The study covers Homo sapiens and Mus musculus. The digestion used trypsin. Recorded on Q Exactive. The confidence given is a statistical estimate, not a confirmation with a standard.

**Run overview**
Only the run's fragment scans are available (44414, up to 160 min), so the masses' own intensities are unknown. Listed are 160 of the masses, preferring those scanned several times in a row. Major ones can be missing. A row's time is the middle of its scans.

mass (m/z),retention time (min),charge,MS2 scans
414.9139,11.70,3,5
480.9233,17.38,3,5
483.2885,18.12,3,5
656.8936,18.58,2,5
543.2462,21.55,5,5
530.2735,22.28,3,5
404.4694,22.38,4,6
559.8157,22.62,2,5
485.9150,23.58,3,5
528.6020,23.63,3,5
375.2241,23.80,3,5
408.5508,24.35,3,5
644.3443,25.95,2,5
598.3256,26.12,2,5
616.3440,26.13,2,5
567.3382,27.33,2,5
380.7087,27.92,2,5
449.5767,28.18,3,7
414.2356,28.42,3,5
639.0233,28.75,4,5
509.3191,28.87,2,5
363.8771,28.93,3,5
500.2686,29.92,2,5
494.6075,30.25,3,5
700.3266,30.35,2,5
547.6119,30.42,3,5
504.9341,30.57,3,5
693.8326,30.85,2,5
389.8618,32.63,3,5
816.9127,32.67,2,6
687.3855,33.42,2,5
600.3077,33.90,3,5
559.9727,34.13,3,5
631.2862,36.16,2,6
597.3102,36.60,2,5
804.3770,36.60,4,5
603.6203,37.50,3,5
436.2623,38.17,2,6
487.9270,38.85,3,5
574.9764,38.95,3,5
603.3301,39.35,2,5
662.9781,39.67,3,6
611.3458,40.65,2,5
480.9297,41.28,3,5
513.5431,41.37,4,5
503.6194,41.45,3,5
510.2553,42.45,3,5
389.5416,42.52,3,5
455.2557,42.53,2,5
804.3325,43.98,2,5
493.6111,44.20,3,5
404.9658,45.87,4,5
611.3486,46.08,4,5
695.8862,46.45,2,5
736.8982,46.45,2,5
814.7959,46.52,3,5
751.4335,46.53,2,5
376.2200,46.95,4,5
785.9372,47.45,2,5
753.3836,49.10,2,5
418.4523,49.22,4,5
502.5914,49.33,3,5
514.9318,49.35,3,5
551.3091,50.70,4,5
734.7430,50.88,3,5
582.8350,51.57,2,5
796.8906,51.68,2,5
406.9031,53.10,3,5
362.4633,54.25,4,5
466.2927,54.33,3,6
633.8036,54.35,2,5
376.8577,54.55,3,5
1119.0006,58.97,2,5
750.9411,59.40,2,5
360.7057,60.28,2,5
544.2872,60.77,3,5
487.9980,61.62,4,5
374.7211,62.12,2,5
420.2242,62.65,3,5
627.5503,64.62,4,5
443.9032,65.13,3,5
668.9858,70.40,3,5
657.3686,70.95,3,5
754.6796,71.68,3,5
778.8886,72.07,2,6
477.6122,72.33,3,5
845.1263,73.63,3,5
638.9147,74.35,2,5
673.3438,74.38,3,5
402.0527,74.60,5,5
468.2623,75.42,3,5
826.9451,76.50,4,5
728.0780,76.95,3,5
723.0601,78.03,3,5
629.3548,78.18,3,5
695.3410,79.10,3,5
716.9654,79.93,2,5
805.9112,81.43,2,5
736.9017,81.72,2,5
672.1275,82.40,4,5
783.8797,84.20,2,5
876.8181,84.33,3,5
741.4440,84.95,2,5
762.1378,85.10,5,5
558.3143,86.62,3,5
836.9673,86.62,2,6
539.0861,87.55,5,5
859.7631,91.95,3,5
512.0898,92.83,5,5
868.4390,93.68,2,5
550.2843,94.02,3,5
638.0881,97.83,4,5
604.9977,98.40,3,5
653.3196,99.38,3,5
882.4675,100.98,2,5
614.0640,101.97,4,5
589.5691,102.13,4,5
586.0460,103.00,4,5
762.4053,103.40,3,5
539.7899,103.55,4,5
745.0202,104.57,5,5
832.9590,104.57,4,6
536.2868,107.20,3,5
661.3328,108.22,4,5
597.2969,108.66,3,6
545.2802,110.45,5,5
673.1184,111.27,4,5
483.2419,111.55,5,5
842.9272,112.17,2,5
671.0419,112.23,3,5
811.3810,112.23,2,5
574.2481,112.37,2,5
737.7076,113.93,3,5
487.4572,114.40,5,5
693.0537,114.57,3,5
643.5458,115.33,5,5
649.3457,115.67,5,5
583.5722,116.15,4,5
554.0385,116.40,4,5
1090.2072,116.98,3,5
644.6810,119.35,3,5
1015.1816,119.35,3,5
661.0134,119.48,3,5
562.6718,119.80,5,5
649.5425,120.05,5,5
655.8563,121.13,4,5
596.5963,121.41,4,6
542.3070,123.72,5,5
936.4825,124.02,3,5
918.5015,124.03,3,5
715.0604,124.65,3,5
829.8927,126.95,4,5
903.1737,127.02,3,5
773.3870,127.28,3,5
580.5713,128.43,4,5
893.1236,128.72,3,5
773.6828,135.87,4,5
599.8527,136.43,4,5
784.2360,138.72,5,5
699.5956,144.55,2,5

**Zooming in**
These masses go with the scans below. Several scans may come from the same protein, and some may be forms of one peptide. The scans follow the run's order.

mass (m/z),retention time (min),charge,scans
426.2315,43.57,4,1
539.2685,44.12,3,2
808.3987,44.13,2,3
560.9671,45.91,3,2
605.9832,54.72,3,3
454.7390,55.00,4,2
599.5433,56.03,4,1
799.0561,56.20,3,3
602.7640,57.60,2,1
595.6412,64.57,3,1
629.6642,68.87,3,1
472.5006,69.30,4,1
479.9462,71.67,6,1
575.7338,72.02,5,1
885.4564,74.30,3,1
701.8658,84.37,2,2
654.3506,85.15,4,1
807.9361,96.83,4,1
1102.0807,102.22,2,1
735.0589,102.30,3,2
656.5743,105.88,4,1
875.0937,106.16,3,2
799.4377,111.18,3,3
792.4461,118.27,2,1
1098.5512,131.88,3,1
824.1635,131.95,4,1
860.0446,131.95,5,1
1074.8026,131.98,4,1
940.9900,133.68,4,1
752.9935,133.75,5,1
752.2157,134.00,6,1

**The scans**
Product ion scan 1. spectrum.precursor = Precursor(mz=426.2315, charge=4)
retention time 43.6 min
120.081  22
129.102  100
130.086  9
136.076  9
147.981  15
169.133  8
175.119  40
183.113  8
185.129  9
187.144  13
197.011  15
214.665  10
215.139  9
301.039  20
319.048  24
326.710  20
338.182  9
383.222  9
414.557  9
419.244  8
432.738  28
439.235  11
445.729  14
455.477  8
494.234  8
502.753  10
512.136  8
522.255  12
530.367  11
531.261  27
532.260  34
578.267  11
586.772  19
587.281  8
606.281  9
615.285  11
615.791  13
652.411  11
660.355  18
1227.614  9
Identified fragments:
y1: 175.119
y2: 338.182
y4: 532.260
y5: 660.355
y7²⁺: 445.729
y8²⁺: 502.753
y9²⁺: 531.261
y8-NH3²⁺: 494.234
y9-H2O²⁺: 522.255
y10-NH3²⁺: 586.772
y11-NH3²⁺: 615.285
imm Y: 136.076
y11-NH3²⁺ iso1: 615.791
Interpretation: KITIGQGNTEKGHYR (99%)
From: Monofunctional C1-tetrahydrofolate synthase, mitochondrial (MTHFD1L, Q6UB35)

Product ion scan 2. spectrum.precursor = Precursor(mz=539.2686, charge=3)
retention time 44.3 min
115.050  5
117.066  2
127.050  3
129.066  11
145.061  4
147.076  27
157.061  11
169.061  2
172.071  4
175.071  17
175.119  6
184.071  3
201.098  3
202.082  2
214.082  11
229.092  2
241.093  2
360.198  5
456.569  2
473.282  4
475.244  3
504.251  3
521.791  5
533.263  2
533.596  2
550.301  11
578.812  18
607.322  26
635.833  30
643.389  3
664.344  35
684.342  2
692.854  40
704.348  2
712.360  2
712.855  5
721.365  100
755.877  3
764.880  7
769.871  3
Identified fragments:
y1: 175.119
y3: 360.198
y4: 473.282
y6: 643.389
y10²⁺: 521.791
y11²⁺: 550.301
y12²⁺: 578.812
y13²⁺: 607.322
y14²⁺: 635.833
y15²⁺: 664.344
y16²⁺: 692.854
y17²⁺: 721.365
y18²⁺: 764.880
b2: 175.071
y16-NH3²⁺: 684.342
y17-H2O²⁺: 712.360
y17-NH3²⁺: 712.855
y18-H2O²⁺: 755.877
b2-H2O: 157.061
b3-H2O: 214.082
a2: 147.076
precursor-H2O³⁺: 533.263
precursor-NH3³⁺: 533.596
int. GG: 115.050
int. SG-CO: 117.066
int. SG-H2O: 127.050
int. SG: 145.061
int. GGG: 172.071
int. SGG-H2O: 184.071
int. SGG: 202.082
int. GGGG: 229.092
Interpretation: SSGGGGGGGGGREGLLGQR (99%)
From: Monofunctional C1-tetrahydrofolate synthase, mitochondrial (MTHFD1L, Q6UB35)

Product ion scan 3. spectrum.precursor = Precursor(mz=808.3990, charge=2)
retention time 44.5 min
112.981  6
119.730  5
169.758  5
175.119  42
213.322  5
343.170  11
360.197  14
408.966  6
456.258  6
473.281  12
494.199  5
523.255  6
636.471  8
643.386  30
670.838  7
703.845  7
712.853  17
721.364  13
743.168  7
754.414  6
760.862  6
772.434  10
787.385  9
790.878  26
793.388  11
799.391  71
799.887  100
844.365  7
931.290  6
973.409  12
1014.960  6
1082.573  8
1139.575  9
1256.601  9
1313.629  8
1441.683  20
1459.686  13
The same neutral mass as scan 2, in a different charge state and at about the same time. The peaks in common include scan 2's y1, y3, y4, y6 and y17²⁺.
Identified fragments:
y1: 175.119
y3: 360.197
y4: 473.281
y6: 643.386
y7: 772.434
y17²⁺: 721.364
b12: 844.365
b13: 973.409
b16: 1256.601
b17: 1313.629
b18: 1441.683
y3-NH3: 343.170
y4-NH3: 456.258
y7-H2O: 754.414
y11-NH3: 1082.573
y12-NH3: 1139.575
y17-NH3²⁺: 712.853
precursor-H2O²⁺: 799.391
precursor-NH3²⁺: 799.887
Interpretation: SSGGGGGGGGGREGLLGQR (90%)
From: Monofunctional C1-tetrahydrofolate synthase, mitochondrial (MTHFD1L, Q6UB35)

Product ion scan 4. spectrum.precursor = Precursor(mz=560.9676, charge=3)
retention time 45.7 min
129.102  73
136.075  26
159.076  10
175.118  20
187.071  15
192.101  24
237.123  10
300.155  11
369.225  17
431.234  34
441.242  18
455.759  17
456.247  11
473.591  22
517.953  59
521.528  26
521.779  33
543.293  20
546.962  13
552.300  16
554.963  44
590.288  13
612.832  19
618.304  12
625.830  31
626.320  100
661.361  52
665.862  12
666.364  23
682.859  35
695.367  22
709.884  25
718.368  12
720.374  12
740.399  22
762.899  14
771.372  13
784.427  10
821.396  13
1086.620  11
Identified fragments:
y1: 175.118
y4: 431.234
y7: 771.372
y14³⁺: 517.953
b2: 187.071
b3: 300.155
b8²⁺: 455.759
b11²⁺: 625.830
b13²⁺: 718.368
y11-NH3²⁺: 626.320
y12-NH3²⁺: 682.859
a2: 159.076
precursor-H2O³⁺: 554.963
Interpretation: EGLLGQRRPQDGQAR (90%)
From: Monofunctional C1-tetrahydrofolate synthase, mitochondrial (MTHFD1L, Q6UB35)

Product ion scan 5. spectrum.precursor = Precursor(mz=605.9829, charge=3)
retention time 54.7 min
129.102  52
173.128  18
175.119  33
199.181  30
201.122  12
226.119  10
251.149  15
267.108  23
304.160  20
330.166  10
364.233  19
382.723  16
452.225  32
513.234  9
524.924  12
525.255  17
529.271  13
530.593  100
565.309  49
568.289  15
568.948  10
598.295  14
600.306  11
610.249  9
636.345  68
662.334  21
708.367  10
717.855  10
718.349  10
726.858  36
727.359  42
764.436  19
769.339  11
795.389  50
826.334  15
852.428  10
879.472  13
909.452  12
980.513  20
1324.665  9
Identified fragments:
y1: 175.119
y3: 452.225
y4: 565.309
y5: 636.345
y6: 764.436
y6²⁺: 382.723
y7: 879.472
y8: 980.513
y11²⁺: 662.334
y12²⁺: 726.858
y13²⁺: 795.389
y13³⁺: 530.593
y14³⁺: 568.289
b3: 364.233
b5²⁺: 304.160
b6: 708.367
y12-H2O²⁺: 717.855
y12-NH3²⁺: 718.349
a2: 199.181
precursor-NH3³⁺: 600.306
int. LH: 251.149
int. HE: 267.108
y12²⁺ iso1: 727.359
Interpretation: ILHENTQTDKALYNR (99%)
From: Monofunctional C1-tetrahydrofolate synthase, mitochondrial (MTHFD1L, Q6UB35)

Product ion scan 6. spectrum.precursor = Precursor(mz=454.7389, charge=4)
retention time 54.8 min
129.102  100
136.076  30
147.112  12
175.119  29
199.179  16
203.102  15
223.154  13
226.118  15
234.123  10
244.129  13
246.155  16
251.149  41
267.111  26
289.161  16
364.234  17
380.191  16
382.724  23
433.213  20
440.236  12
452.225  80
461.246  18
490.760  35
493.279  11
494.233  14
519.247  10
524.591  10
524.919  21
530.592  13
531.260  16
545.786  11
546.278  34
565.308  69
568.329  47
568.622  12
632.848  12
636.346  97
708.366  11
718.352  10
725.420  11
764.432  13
The same neutral mass as scan 5, at another charge and at about the same time. The peaks in common include scan 5's b6, y1, y3, y4, y5, y6, y6²⁺ and y13³⁺.
Identified fragments:
y1: 175.119
y2: 289.161
y3: 452.225
y4: 565.308
y5: 636.346
y6: 764.432
y6²⁺: 382.724
y7²⁺: 440.236
y8²⁺: 490.760
y13³⁺: 530.592
b3: 364.234
b4: 493.279
b6: 708.366
y9-H2O²⁺: 545.786
y9-NH3²⁺: 546.278
y12-NH3²⁺: 718.352
a2: 199.179
int. LH-CO: 223.154
int. DK: 244.129
int. LH: 251.149
int. LHE: 380.191
int. LHEN: 494.233
imm Y: 136.076
Interpretation: ILHENTQTDKALYNR (99%)
From: Monofunctional C1-tetrahydrofolate synthase, mitochondrial (MTHFD1L, Q6UB35)

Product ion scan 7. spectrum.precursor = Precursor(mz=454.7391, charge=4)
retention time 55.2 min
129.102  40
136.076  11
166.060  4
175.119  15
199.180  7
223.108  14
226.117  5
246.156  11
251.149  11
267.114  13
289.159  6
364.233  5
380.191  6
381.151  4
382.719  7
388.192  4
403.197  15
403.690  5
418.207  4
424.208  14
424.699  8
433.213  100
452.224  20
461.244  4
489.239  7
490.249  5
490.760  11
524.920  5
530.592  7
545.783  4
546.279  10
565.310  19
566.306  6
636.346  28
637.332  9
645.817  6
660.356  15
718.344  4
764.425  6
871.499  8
The same neutral mass as scan 5, in a different charge state and at about the same time. Recurring here: scan 5's b3, y1, y3, y4, y5, y6²⁺ and y13³⁺.
Identified fragments:
y1: 175.119
y2: 289.159
y3: 452.224
y4: 565.310
y5: 636.346
y6²⁺: 382.719
y8²⁺: 490.760
y13³⁺: 530.592
b3: 364.233
y9-H2O²⁺: 545.783
y9-NH3²⁺: 546.279
y12-NH3²⁺: 718.344
a2: 199.180
int. LHE: 380.191
int. HEN: 381.151
imm Y: 136.076
Interpretation: ILHENTQTDKALYNR (99%)
From: Monofunctional C1-tetrahydrofolate synthase, mitochondrial (MTHFD1L, Q6UB35)

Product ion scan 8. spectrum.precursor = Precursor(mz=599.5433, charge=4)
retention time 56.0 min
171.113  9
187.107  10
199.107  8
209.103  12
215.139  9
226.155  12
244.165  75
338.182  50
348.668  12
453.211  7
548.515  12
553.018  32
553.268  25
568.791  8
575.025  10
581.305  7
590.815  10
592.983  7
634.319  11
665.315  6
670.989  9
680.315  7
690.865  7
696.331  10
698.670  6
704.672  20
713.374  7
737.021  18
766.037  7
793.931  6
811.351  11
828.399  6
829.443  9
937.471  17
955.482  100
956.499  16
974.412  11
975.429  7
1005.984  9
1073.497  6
Identified fragments:
y2: 338.182
y3: 453.211
y4: 581.305
y5: 696.331
y5²⁺: 348.668
y6: 811.351
y7: 974.412
y8: 1073.497
y11²⁺: 680.315
y17²⁺: 1005.984
y17³⁺: 670.989
y18³⁺: 704.672
y19³⁺: 737.021
y19⁴⁺: 553.018
y20³⁺: 766.037
b2: 187.107
b6-H2O: 553.268
Interpretation: VSPTGEKVTHTGQVYDDKDYR (99%)
From: NADH dehydrogenase [ubiquinone] iron-sulfur protein 6, mitochondrial (NDUFS6, O75380)

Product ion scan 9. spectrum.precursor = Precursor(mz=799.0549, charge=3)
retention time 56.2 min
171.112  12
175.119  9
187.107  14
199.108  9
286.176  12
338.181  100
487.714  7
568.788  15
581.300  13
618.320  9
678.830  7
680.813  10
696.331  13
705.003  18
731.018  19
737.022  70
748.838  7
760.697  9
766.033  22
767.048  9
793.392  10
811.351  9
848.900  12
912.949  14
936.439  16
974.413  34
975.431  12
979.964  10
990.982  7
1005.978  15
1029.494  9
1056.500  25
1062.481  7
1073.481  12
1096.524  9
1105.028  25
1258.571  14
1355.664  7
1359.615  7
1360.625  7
Same neutral mass as scan 8, in a different charge state and at about the same time. The peaks in common include that scan's y4, y5, y6, y7, y8, y17²⁺, y19³⁺ and y20³⁺.
Identified fragments:
y1: 175.119
y2: 338.181
y4: 581.300
y5: 696.331
y6: 811.351
y7: 974.413
y7²⁺: 487.714
y8: 1073.481
y10: 1258.571
y11: 1359.615
y12²⁺: 748.838
y14²⁺: 848.900
y15²⁺: 912.949
y17²⁺: 1005.978
y18²⁺: 1056.500
y19²⁺: 1105.028
y19³⁺: 737.022
y20³⁺: 766.033
b2: 187.107
b19²⁺: 1029.494
y19-NH3²⁺: 1096.524
int. PT-CO: 171.112
int. PT: 199.108
y11 iso1: 1360.625
Interpretation: VSPTGEKVTHTGQVYDDKDYR (99%)
From: NADH dehydrogenase [ubiquinone] iron-sulfur protein 6, mitochondrial (NDUFS6, O75380)

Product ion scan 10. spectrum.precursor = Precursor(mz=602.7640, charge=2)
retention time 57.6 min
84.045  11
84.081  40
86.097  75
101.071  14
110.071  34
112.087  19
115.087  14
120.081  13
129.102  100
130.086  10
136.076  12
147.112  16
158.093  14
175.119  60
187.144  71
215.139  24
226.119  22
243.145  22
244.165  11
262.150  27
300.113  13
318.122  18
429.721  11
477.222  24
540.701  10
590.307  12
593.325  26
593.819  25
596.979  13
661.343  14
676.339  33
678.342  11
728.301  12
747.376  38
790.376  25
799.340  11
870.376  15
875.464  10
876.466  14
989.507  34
Identified fragments:
y1: 175.119
y4: 477.222
y5: 590.307
y6: 661.343
b2: 300.113
b6: 728.301
b7: 799.340
b8: 870.376
y1-NH3: 158.093
y2-NH3: 318.122
imm E-H2O: 84.045
imm L/I: 86.097
imm R-NH3: 112.087
Interpretation: C(pyrocam)RDEAIAAC(cam)R (75%); alternatively something else (25%)
From: Methionine aminopeptidase 1D, mitochondrial (METAP1D, Q6UB28), if the peptide is right

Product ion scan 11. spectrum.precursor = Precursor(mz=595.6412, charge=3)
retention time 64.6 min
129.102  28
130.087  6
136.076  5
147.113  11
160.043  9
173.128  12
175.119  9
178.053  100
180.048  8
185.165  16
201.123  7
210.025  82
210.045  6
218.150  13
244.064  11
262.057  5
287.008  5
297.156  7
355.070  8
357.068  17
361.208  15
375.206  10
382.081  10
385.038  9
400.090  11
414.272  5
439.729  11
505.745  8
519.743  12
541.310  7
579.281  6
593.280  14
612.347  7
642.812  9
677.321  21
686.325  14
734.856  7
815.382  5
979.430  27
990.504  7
Identified fragments:
y1: 147.113
y2: 218.150
y4: 414.272
b5: 541.310
b6: 612.347
b7²⁺: 375.206
b8²⁺: 439.729
b9²⁺: 519.743
b10²⁺: 593.280
b11²⁺: 642.812
b12²⁺: 686.325
b13²⁺: 734.856
y1-H2O: 129.102
y1-NH3: 130.087
y2-NH3: 201.123
b12-H2O²⁺: 677.321
a2: 185.165
Interpretation: LVRGDAHEC(cam)FVSPVAK (99%)
From: Monofunctional C1-tetrahydrofolate synthase, mitochondrial (MTHFD1L, Q6UB35)

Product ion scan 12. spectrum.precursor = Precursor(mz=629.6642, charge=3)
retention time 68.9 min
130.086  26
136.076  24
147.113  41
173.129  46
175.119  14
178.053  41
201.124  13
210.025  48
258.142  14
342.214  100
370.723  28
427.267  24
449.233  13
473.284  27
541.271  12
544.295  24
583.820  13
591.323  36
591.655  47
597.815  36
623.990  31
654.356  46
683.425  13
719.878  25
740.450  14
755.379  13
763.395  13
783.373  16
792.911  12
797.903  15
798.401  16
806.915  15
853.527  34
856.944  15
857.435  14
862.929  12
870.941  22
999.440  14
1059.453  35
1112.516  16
Identified fragments:
y1: 147.113
y4: 449.233
y10²⁺: 544.295
y16³⁺: 591.323
b10²⁺: 541.271
b11²⁺: 597.815
b12²⁺: 654.356
b13²⁺: 719.878
b14²⁺: 763.395
b15²⁺: 806.915
b16²⁺: 870.941
y1-NH3: 130.086
y2-NH3: 258.142
b7-NH3: 783.373
b15-H2O²⁺: 797.903
b15-NH3²⁺: 798.401
precursor-NH3³⁺: 623.990
y16³⁺ iso1: 591.655
Interpretation: DGRRESVPPSIIMSSQK (99%)
From: NADH dehydrogenase [ubiquinone] 1 alpha subcomplex subunit 7 (NDUFA7, O95182)

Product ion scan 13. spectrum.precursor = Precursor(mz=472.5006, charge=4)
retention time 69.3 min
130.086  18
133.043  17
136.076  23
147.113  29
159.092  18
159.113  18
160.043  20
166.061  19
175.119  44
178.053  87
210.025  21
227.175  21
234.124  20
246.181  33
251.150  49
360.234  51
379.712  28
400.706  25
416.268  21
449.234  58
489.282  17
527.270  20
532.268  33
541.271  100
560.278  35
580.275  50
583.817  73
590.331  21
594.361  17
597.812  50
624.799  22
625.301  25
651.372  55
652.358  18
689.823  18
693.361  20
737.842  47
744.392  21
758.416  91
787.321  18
Same neutral mass as scan 12, at another charge and at about the same time. Shared peaks include scan 12's b10²⁺, b11²⁺, y1 and y4.
Identified fragments:
y1: 147.113
y4: 449.234
y5: 580.275
y6: 693.361
b7²⁺: 400.706
b10²⁺: 541.271
b11²⁺: 597.812
y1-NH3: 130.086
b4-H2O²⁺: 234.124
b10-H2O²⁺: 532.268
Interpretation: DGRRESVPPSIIMSSQK (90%)
From: NADH dehydrogenase [ubiquinone] 1 alpha subcomplex subunit 7 (NDUFA7, O95182)

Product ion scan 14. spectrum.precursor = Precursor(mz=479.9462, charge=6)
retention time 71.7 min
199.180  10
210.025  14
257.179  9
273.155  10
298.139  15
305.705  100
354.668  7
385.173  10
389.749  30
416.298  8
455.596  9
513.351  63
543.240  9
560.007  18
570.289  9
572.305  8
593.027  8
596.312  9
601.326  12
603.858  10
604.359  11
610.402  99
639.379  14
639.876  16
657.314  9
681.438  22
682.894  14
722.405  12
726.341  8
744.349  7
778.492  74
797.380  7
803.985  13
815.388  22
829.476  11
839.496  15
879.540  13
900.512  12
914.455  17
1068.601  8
Identified fragments:
y3: 416.298
y4: 513.351
y4²⁺: 257.179
y5: 610.402
y5²⁺: 305.705
y6: 681.438
y7: 778.492
y7²⁺: 389.749
y8: 879.540
y15²⁺: 803.985
y16²⁺: 839.496
y16³⁺: 560.007
y17³⁺: 593.027
int. SGK: 273.155
int. PAE: 298.139
int. PAES: 385.173
int. PAESSA: 543.240
Interpretation: ALVSGKPAESSAVAATEKKAVTPAPPIKR (90%)
From: NADH dehydrogenase [ubiquinone] 1 alpha subcomplex subunit 7 (NDUFA7, O95182)

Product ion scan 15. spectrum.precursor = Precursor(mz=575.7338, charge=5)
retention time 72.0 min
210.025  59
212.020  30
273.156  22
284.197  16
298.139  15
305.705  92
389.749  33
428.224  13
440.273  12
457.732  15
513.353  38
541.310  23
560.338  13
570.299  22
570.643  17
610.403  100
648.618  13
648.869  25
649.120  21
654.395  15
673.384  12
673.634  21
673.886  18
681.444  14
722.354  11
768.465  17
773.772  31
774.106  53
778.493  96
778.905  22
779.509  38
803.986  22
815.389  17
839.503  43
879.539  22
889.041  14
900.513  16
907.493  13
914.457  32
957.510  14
Same neutral mass as scan 14, at another charge and at about the same time. Recurring here: scan 14's y5, y5²⁺, y6, y7, y7²⁺, y8, y15²⁺ and y16²⁺.
Identified fragments:
y4: 513.353
y5: 610.403
y5²⁺: 305.705
y6: 681.444
y7: 778.493
y7²⁺: 389.749
y8: 879.539
y8²⁺: 440.273
y14²⁺: 768.465
y15²⁺: 803.986
y16²⁺: 839.503
y17²⁺: 889.041
y23³⁺: 773.772
b3: 284.197
int. SGK: 273.156
int. PAE: 298.139
y23³⁺ iso1: 774.106
Interpretation: ALVSGKPAESSAVAATEKKAVTPAPPIKR (90%)
From: NADH dehydrogenase [ubiquinone] 1 alpha subcomplex subunit 7 (NDUFA7, O95182)

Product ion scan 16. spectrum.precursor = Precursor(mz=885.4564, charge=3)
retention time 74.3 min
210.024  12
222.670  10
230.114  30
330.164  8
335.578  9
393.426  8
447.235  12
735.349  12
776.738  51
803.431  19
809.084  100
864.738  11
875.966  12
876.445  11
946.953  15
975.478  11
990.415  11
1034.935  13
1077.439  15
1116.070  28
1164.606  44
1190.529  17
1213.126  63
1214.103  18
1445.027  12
Identified fragments:
y7: 990.415
y8: 1077.439
y9: 1190.529
y16²⁺: 946.953
y19²⁺: 1116.070
y20²⁺: 1164.606
y20³⁺: 776.738
y21²⁺: 1213.126
y21³⁺: 809.084
b2: 230.114
Interpretation: TQPPPKLPVGPSHKLSNNYYC(cam)TR (90%)
From: NADH dehydrogenase [ubiquinone] 1 alpha subcomplex subunit 7 (NDUFA7, O95182)

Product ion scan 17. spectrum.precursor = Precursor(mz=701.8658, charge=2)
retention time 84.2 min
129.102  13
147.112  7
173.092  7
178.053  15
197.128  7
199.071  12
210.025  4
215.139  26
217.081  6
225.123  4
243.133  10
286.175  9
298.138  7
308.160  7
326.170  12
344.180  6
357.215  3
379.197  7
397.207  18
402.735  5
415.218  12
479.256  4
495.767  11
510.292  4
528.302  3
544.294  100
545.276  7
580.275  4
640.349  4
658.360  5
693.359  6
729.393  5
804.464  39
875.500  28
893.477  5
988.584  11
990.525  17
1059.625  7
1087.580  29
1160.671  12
Compared with scan 13, the neutral mass is about 484.26 Da lighter. Shared peaks include that scan's y1, y5 and y6.
Identified fragments:
y1: 147.112
y5: 580.275
y6: 693.359
y8: 893.477
y9: 990.525
y9²⁺: 495.767
y10: 1087.580
y10²⁺: 544.294
b2: 217.081
y1-H2O: 129.102
b2-H2O: 199.071
b3-H2O: 298.138
int. VP: 197.128
Interpretation: ESVPPSIIMSSQK (99%)
From: NADH dehydrogenase [ubiquinone] 1 alpha subcomplex subunit 7 (NDUFA7, O95182)
Probably mixed in: EITALAPSTMKIK, charge 2, m/z 701.90; its peaks: b2 243.133, b3 344.180, b4 415.218, b5 528.302, y7 804.464, y8 875.500, y9 988.584, y10 1059.625, y11 1160.671

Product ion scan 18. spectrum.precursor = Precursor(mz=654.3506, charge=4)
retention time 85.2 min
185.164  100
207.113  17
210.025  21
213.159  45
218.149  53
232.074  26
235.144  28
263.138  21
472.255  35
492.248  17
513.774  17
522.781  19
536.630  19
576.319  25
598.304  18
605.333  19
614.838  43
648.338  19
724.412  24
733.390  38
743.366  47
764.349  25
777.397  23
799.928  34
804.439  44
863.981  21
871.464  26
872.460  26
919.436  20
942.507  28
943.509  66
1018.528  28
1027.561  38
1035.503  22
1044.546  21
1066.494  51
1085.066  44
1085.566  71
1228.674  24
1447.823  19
Identified fragments:
y12: 1447.823
y12²⁺: 724.412
y20²⁺: 1027.561
y21²⁺: 1085.066
b2: 213.159
y8-H2O: 942.507
y8-NH3: 943.509
y8-NH3²⁺: 472.255
a2: 185.164
y21²⁺ iso1: 1085.566
Interpretation: VIAC(cam)DGGGGALGHPKVYINLDKETK at M+2 (60%); alternatively something else (40%)
From: NADH dehydrogenase [ubiquinone] iron-sulfur protein 6, mitochondrial (NDUFS6, O75380), if the peptide is right

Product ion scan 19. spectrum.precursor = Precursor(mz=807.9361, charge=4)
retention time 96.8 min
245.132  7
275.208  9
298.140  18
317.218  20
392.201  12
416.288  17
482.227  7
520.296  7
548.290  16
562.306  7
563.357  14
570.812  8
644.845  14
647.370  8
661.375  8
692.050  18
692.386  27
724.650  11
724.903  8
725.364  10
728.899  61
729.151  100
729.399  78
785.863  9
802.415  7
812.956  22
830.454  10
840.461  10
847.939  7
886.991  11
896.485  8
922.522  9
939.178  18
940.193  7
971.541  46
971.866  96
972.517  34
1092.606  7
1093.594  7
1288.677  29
Identified fragments:
y2: 275.208
y6: 647.370
y13: 1288.677
y13²⁺: 644.845
y17²⁺: 830.454
y18²⁺: 886.991
y19²⁺: 922.522
y24³⁺: 802.415
y28³⁺: 939.178
y29³⁺: 971.541
y15-NH3²⁺: 728.899
b3-H2O: 298.140
y15-NH3²⁺ iso1: 729.399
Interpretation: ESVPPSIIMSSQKALVSGKPAESSAVAATEKK at M+1 (90%)
From: NADH dehydrogenase [ubiquinone] 1 alpha subcomplex subunit 7 (NDUFA7, O95182)

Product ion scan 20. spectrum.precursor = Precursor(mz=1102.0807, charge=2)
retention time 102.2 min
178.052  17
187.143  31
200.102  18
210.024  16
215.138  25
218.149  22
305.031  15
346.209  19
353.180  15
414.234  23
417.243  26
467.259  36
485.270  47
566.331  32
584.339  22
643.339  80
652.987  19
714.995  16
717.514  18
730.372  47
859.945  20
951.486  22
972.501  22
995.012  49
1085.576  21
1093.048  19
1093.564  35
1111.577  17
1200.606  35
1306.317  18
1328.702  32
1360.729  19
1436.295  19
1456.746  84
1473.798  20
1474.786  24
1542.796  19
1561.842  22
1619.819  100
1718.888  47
Identified fragments:
y2: 218.149
y3: 346.209
y4: 417.243
y6: 643.339
y7: 730.372
y9: 972.501
y10: 1085.576
y11: 1200.606
y12: 1328.702
y14: 1456.746
y15: 1619.819
y16: 1718.888
y16²⁺: 859.945
y19²⁺: 995.012
b2: 215.138
b4: 414.234
b5: 485.270
b6: 584.339
b14: 1473.798
b5-H2O: 467.259
b6-H2O: 566.331
b15-H2O: 1542.796
a2: 187.143
precursor-NH3²⁺: 1093.564
int. AQ: 200.102
Interpretation: TIAQAVYGAKDIELSPEAQAK (99%)
From: Monofunctional C1-tetrahydrofolate synthase, mitochondrial (MTHFD1L, Q6UB35)

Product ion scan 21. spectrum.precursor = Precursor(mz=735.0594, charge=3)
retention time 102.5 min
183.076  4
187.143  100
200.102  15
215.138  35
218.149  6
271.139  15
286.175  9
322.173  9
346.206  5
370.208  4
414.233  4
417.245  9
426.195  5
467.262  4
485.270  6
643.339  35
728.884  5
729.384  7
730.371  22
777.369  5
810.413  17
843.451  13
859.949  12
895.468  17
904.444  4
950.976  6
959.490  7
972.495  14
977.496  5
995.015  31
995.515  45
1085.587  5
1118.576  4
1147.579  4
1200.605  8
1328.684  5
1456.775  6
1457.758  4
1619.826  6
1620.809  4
Same neutral mass as scan 20, at another charge and at about the same time. Shared peaks include that scan's y6, y7, y9, y10, y11, y15, y16²⁺ and y19²⁺.
Identified fragments:
y2: 218.149
y3: 346.206
y4: 417.245
y6: 643.339
y6²⁺: 322.173
y7: 730.371
y8: 843.451
y9: 972.495
y10: 1085.587
y11: 1200.605
y14²⁺: 728.884
y15: 1619.826
y15²⁺: 810.413
y16²⁺: 859.949
y17²⁺: 895.468
y18²⁺: 959.490
y19²⁺: 995.015
b2: 215.138
b3: 286.175
b4: 414.233
b5: 485.270
b11: 1118.576
y18-NH3²⁺: 950.976
b5-H2O: 467.262
a2: 187.143
precursor-NH3³⁺: 729.384
int. AQ: 200.102
int. AQA: 271.139
int. AQAV: 370.208
int. PEAQ: 426.195
y19²⁺ iso1: 995.515
Interpretation: TIAQAVYGAKDIELSPEAQAK (99%)
From: Monofunctional C1-tetrahydrofolate synthase, mitochondrial (MTHFD1L, Q6UB35)

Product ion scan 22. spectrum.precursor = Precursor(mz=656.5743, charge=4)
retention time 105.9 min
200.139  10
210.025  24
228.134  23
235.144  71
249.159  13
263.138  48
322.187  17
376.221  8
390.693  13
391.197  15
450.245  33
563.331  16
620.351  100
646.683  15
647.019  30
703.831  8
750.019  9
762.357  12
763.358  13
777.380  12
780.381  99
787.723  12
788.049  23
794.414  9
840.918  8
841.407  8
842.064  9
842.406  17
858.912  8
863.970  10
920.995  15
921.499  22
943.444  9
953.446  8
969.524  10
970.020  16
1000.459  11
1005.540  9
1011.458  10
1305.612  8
Identified fragments:
y2: 322.187
y3: 450.245
y4: 563.331
y5: 620.351
y6: 780.381
y6²⁺: 390.693
y7: 943.444
y8: 1000.459
y16²⁺: 953.446
y19³⁺: 750.019
y20³⁺: 787.723
y21³⁺: 842.064
b2: 263.138
b3: 376.221
b15²⁺: 840.918
y6-NH3: 763.358
a2: 235.144
int. IN-CO: 200.139
int. IN: 228.134
int. YIN: 391.197
y21³⁺ iso1: 842.406
Interpretation: VYINLDKETKTGTC(cam)GYC(cam)GLQFR (99%)
From: NADH dehydrogenase [ubiquinone] iron-sulfur protein 6, mitochondrial (NDUFS6, O75380)

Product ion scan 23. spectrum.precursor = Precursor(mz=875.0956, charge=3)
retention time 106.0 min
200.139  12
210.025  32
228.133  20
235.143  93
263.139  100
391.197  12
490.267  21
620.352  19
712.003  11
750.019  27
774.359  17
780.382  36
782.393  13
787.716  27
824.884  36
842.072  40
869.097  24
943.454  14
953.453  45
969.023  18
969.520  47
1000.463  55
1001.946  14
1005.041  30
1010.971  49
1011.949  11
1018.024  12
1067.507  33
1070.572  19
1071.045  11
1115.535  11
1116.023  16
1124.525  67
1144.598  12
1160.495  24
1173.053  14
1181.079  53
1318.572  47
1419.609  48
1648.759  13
The same neutral mass as scan 22, in a different charge state and at about the same time. The peaks in common include scan 22's y5, y6, y7, y8, y16²⁺, y19³⁺, y20³⁺ and y21³⁺.
Identified fragments:
y5: 620.352
y6: 780.382
y7: 943.454
y8: 1000.463
y9: 1160.495
y11: 1318.572
y12: 1419.609
y13²⁺: 774.359
y14: 1648.759
y14²⁺: 824.884
y16²⁺: 953.453
y17²⁺: 1010.971
y18²⁺: 1067.507
y19²⁺: 1124.525
y19³⁺: 750.019
y20²⁺: 1181.079
y20³⁺: 787.716
y21³⁺: 842.072
b2: 263.139
b4: 490.267
y17-H2O²⁺: 1001.946
y19-H2O²⁺: 1115.535
y19-NH3²⁺: 1116.023
a2: 235.143
precursor-H2O³⁺: 869.097
int. IN-CO: 200.139
int. IN: 228.133
int. YIN: 391.197
Interpretation: VYINLDKETKTGTC(cam)GYC(cam)GLQFR (99%)
From: NADH dehydrogenase [ubiquinone] iron-sulfur protein 6, mitochondrial (NDUFS6, O75380)

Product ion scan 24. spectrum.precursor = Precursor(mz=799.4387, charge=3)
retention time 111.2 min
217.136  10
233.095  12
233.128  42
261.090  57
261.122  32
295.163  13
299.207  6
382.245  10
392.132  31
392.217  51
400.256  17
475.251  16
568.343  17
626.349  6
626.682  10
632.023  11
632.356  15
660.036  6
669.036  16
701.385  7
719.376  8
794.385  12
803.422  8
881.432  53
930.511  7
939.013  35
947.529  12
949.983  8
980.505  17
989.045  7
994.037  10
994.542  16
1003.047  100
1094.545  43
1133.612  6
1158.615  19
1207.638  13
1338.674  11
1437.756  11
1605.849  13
Identified fragments:
y2: 295.163
y3: 392.217
b3: 299.207
b4: 400.256
b6: 568.343
b17²⁺: 939.013
b18²⁺: 1003.047
b4-H2O: 382.245
b17-NH3²⁺: 930.511
b18-H2O²⁺: 994.037
b18-NH3²⁺: 994.542
Interpretation: KAVTPAPPIKRWELSSDQPYL (90%)
From: NADH dehydrogenase [ubiquinone] 1 alpha subcomplex subunit 7 (NDUFA7, O95182)
Probably mixed in: MEMINVSGYVAQEK, charge 2, m/z 799.88; its peaks: b2 261.090, b3 392.132, y4 475.251, y8 881.432, y9 980.505, y10 1094.545, y12 1338.674

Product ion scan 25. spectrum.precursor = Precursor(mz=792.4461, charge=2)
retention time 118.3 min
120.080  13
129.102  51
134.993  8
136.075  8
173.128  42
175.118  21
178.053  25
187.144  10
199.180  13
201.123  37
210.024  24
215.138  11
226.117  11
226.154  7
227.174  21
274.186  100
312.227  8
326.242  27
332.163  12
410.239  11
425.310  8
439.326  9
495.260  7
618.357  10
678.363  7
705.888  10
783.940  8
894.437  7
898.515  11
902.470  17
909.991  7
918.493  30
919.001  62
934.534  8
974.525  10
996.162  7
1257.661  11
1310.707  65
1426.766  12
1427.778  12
Identified fragments:
y1: 175.118
y2: 274.186
b8: 898.515
b12: 1310.707
y12-NH3²⁺: 705.888
a2: 129.102
a3: 226.154
precursor-NH3²⁺: 783.940
imm F: 120.080
Interpretation: GVPRDFILPISDVR (90%)
From: Monofunctional C1-tetrahydrofolate synthase, mitochondrial (MTHFD1L, Q6UB35)

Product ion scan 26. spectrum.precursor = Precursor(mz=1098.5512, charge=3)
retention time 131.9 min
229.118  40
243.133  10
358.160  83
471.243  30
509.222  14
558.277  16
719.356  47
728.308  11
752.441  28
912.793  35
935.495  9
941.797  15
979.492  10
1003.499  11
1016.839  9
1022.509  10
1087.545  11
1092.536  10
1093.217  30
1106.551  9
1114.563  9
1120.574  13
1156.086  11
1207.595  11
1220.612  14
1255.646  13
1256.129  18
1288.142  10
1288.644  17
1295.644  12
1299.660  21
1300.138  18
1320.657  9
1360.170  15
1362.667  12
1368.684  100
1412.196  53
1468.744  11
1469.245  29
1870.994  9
Identified fragments:
y4: 509.222
y6: 719.356
y9: 1003.499
y11: 1207.595
y19²⁺: 1120.574
y20²⁺: 1156.086
y22²⁺: 1255.646
y24²⁺: 1368.684
y25²⁺: 1412.196
y26²⁺: 1468.744
y26³⁺: 979.492
y27³⁺: 1022.509
b2: 229.118
b3: 358.160
b4: 471.243
b5: 558.277
b23²⁺: 1288.142
y24-NH3²⁺: 1360.170
precursor-H2O³⁺: 1092.536
int. IE: 243.133
b23²⁺ iso1: 1288.644
y26²⁺ iso1: 1469.245
Interpretation: DIELSPEAQAKIDRYTQQGFGNLPIC(cam)MAK (90%)
From: Monofunctional C1-tetrahydrofolate synthase, mitochondrial (MTHFD1L, Q6UB35)

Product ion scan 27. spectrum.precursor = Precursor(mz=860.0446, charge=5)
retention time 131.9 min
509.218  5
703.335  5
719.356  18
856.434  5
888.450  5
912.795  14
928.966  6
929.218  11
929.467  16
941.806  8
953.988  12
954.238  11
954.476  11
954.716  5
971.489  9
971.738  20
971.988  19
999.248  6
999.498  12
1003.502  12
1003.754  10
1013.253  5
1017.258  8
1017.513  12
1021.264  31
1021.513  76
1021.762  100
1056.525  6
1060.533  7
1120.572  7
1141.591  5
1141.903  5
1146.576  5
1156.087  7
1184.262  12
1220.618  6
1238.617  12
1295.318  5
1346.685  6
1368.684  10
Relative to scan 26, this peptide measures about 1002.55 Da heavier. Shared peaks include scan 26's y4, y6, y9, y19²⁺, y20²⁺ and y24²⁺.
Identified fragments:
y4: 509.218
y6: 719.356
y9: 1003.502
y18²⁺: 1056.525
y19²⁺: 1120.572
y20²⁺: 1156.087
y24²⁺: 1368.684
y24³⁺: 912.795
y25³⁺: 941.806
b18²⁺: 929.467
precursor-H2O⁵⁺: 856.434
Interpretation: TIAQAVYGAKDIELSPEAQAKIDRYTQQGFGNLPIC(cam)MAK (60%); alternatively something else (40%)
From: Monofunctional C1-tetrahydrofolate synthase, mitochondrial (MTHFD1L, Q6UB35), if the peptide is right

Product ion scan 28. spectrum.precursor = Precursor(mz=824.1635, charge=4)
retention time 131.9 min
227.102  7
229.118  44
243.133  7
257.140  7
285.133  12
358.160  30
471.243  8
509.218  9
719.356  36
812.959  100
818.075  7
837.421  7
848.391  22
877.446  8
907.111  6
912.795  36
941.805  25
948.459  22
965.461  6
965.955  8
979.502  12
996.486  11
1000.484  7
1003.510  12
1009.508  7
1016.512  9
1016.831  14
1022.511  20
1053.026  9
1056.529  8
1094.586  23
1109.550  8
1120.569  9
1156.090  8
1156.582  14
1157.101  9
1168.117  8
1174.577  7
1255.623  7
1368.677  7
The same neutral mass as scan 26, at another charge and at about the same time. Shared peaks include scan 26's y6, y9, y19²⁺, y20²⁺, y22²⁺, y24²⁺, y26³⁺ and y27³⁺.
Identified fragments:
y4: 509.218
y6: 719.356
y9: 1003.510
y18²⁺: 1056.529
y19²⁺: 1120.569
y20²⁺: 1156.090
y22²⁺: 1255.623
y22³⁺: 837.421
y24²⁺: 1368.677
y24³⁺: 912.795
y25³⁺: 941.805
y26³⁺: 979.502
y27³⁺: 1022.511
b2: 229.118
b3: 358.160
b4: 471.243
b21²⁺: 1174.577
b9-H2O: 965.461
int. PE: 227.102
int. IE: 243.133
y20²⁺ iso1: 1156.582
Interpretation: DIELSPEAQAKIDRYTQQGFGNLPIC(cam)MAK (90%)
From: Monofunctional C1-tetrahydrofolate synthase, mitochondrial (MTHFD1L, Q6UB35)

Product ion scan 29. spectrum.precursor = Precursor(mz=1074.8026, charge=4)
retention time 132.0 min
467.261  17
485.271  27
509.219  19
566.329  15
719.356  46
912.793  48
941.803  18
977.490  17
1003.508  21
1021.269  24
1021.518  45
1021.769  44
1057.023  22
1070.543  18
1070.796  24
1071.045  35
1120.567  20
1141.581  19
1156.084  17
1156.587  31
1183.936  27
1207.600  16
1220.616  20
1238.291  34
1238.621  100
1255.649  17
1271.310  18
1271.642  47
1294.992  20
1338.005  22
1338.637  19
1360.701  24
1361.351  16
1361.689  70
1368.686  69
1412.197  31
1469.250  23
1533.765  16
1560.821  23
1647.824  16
Against scan 26, the neutral mass is about 1002.55 Da heavier. Recurring here: scan 26's y6, y9, y11, y19²⁺, y20²⁺, y22²⁺, y24²⁺ and y25²⁺. Shifted by that mass: that scan's b3 to 1360.701 (b13 here), b5 to 1560.821 (b15 here).
Identified fragments:
y4: 509.219
y6: 719.356
y9: 1003.508
y11: 1207.600
y19²⁺: 1120.567
y20²⁺: 1156.084
y22²⁺: 1255.649
y24²⁺: 1368.686
y24³⁺: 912.793
y25²⁺: 1412.197
y25³⁺: 941.803
y32³⁺: 1183.936
y33³⁺: 1238.291
y34³⁺: 1271.310
y35³⁺: 1294.992
y37³⁺: 1361.351
y37⁴⁺: 1021.269
b5: 485.271
b13: 1360.701
b15: 1560.821
b5-H2O: 467.261
b6-H2O: 566.329
precursor-NH3⁴⁺: 1070.543
y37⁴⁺ iso1: 1021.518
y37⁴⁺ iso2: 1021.769
precursor-NH3⁴⁺ iso1: 1070.796
precursor-NH3⁴⁺ iso2: 1071.045
y20²⁺ iso1: 1156.587
y33³⁺ iso1: 1238.621
y34³⁺ iso1: 1271.642
y37³⁺ iso1: 1361.689
Interpretation: TIAQAVYGAKDIELSPEAQAKIDRYTQQGFGNLPIC(cam)MAK (90%)
From: Monofunctional C1-tetrahydrofolate synthase, mitochondrial (MTHFD1L, Q6UB35)

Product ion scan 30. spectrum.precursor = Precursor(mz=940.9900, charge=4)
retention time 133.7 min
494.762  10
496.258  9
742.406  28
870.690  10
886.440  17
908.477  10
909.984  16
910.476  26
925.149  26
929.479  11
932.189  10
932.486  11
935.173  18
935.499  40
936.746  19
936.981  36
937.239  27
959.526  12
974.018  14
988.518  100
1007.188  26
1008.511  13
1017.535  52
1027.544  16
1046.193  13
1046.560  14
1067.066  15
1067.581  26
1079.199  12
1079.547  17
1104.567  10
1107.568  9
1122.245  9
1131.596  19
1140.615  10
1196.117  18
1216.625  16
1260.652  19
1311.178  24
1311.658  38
Identified fragments:
y8: 988.518
y8²⁺: 494.762
y10: 1216.625
y15²⁺: 909.984
y16²⁺: 974.018
y17²⁺: 1017.535
y18²⁺: 1067.066
y19²⁺: 1131.596
y20²⁺: 1196.117
y21²⁺: 1260.652
y22²⁺: 1311.178
y26³⁺: 1007.188
y28³⁺: 1079.199
b7: 742.406
b10: 1027.544
b11: 1140.615
b25³⁺: 925.149
b9-H2O: 908.477
precursor-NH3⁴⁺: 936.746
Interpretation: LGINKTDPSTLTEEEVSKFARLDIDPSTITWQR (90%)
From: Monofunctional C1-tetrahydrofolate synthase, mitochondrial (MTHFD1L, Q6UB35)

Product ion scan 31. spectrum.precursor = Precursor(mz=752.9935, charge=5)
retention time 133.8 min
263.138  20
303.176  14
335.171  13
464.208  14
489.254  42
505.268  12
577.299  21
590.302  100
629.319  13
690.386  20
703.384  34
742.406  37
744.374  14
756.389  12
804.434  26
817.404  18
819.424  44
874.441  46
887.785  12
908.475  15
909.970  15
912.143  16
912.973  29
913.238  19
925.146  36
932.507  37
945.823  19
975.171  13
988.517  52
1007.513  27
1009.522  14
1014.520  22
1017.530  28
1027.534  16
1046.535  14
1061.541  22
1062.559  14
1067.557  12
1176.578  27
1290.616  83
Same neutral mass as scan 30, in a different charge state and at about the same time. The peaks in common include scan 30's b7, b10, b25³⁺, y8, y15²⁺ and y17²⁺.
Identified fragments:
y2: 303.176
y3: 489.254
y4: 590.302
y5: 703.384
y6: 804.434
y8: 988.517
y15²⁺: 909.970
y17²⁺: 1017.530
y22³⁺: 874.441
y23³⁺: 912.143
y24³⁺: 945.823
b7: 742.406
b10: 1027.534
b25³⁺: 925.146
b9-H2O: 908.475
b10-H2O: 1009.522
b10-H2O²⁺: 505.268
Interpretation: LGINKTDPSTLTEEEVSKFARLDIDPSTITWQR (90%)
From: Monofunctional C1-tetrahydrofolate synthase, mitochondrial (MTHFD1L, Q6UB35)
Probably mixed in: TLNDELEIIEGMK, charge 2, m/z 752.88; its peaks: y3 335.171, y5 577.299, y6 690.386, y7 819.424, y8 932.507, y10 1176.578, y11 1290.616

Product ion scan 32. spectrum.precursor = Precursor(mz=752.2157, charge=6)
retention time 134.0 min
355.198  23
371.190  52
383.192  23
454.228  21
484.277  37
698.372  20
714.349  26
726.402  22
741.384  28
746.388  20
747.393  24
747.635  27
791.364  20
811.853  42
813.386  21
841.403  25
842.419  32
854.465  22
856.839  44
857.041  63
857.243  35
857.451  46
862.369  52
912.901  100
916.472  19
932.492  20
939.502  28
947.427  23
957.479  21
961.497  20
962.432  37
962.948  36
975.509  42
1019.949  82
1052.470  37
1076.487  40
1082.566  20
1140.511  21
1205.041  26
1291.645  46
Identified fragments: nothing assigned
Interpretation: no confident match

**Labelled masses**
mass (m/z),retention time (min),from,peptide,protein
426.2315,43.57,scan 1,KITIGQGNTEKGHYR,MTHFD1L
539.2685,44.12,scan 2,SSGGGGGGGGGREGLLGQR,MTHFD1L
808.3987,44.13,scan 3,SSGGGGGGGGGREGLLGQR,MTHFD1L
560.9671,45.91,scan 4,EGLLGQRRPQDGQAR,MTHFD1L
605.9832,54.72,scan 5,ILHENTQTDKALYNR,MTHFD1L
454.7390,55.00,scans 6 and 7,ILHENTQTDKALYNR,MTHFD1L
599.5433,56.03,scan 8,VSPTGEKVTHTGQVYDDKDYR,NDUFS6
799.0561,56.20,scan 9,VSPTGEKVTHTGQVYDDKDYR,NDUFS6
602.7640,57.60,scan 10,C(pyrocam)RDEAIAAC(cam)R (uncertain),"METAP1D, if the peptide is right"
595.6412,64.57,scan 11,LVRGDAHEC(cam)FVSPVAK,MTHFD1L
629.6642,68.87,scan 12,DGRRESVPPSIIMSSQK,NDUFA7
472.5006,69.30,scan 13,DGRRESVPPSIIMSSQK,NDUFA7
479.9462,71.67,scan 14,ALVSGKPAESSAVAATEKKAVTPAPPIKR,NDUFA7
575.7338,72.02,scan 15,ALVSGKPAESSAVAATEKKAVTPAPPIKR,NDUFA7
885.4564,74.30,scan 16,TQPPPKLPVGPSHKLSNNYYC(cam)TR,NDUFA7
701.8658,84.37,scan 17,ESVPPSIIMSSQK,NDUFA7
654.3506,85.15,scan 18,VIAC(cam)DGGGGALGHPKVYINLDKETK at M+2 (uncertain),"NDUFS6, if the peptide is right"
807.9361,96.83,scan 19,ESVPPSIIMSSQKALVSGKPAESSAVAATEKK at M+1,NDUFA7
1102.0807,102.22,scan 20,TIAQAVYGAKDIELSPEAQAK,MTHFD1L
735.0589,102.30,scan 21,TIAQAVYGAKDIELSPEAQAK,MTHFD1L
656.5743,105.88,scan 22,VYINLDKETKTGTC(cam)GYC(cam)GLQFR,NDUFS6
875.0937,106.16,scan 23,VYINLDKETKTGTC(cam)GYC(cam)GLQFR,NDUFS6
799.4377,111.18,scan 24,KAVTPAPPIKRWELSSDQPYL,NDUFA7
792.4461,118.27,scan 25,GVPRDFILPISDVR,MTHFD1L
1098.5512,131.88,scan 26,DIELSPEAQAKIDRYTQQGFGNLPIC(cam)MAK,MTHFD1L
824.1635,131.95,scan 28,DIELSPEAQAKIDRYTQQGFGNLPIC(cam)MAK,MTHFD1L
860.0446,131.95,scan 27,TIAQAVYGAKDIELSPEAQAKIDRYTQQGFGNLPIC(cam)MAK (uncertain),"MTHFD1L, if the peptide is right"
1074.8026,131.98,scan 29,TIAQAVYGAKDIELSPEAQAKIDRYTQQGFGNLPIC(cam)MAK,MTHFD1L
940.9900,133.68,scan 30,LGINKTDPSTLTEEEVSKFARLDIDPSTITWQR,MTHFD1L
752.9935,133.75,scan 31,LGINKTDPSTLTEEEVSKFARLDIDPSTITWQR,MTHFD1L
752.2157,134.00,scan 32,not assigned,-

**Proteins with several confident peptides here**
- Scans 1, 2, 3, 4, 5, 6, 7, 11, 20, 21, 25, 26, 28, 29, 30 and 31: 10 peptides of Monofunctional C1-tetrahydrofolate synthase, mitochondrial (MTHFD1L, Q6UB35). These scans cover residues 32-58, 190-205, 507-521, 543-575, 586-600, 871-909 and 922-935 of its 978 residues. Scan 27 may belong here too.
- Scans 8, 9, 22 and 23: 2 peptides of NADH dehydrogenase [ubiquinone] iron-sulfur protein 6, mitochondrial (NDUFS6, O75380). These scans cover residues 32-52 and 99-120 of its 124 residues. Scan 18 may belong here too.
- Scans 12, 13, 14, 15, 16, 17, 19 and 24: 6 peptides of NADH dehydrogenase [ubiquinone] 1 alpha subcomplex subunit 7 (NDUFA7, O95182). These scans cover residues 35-113 of its 113 residues.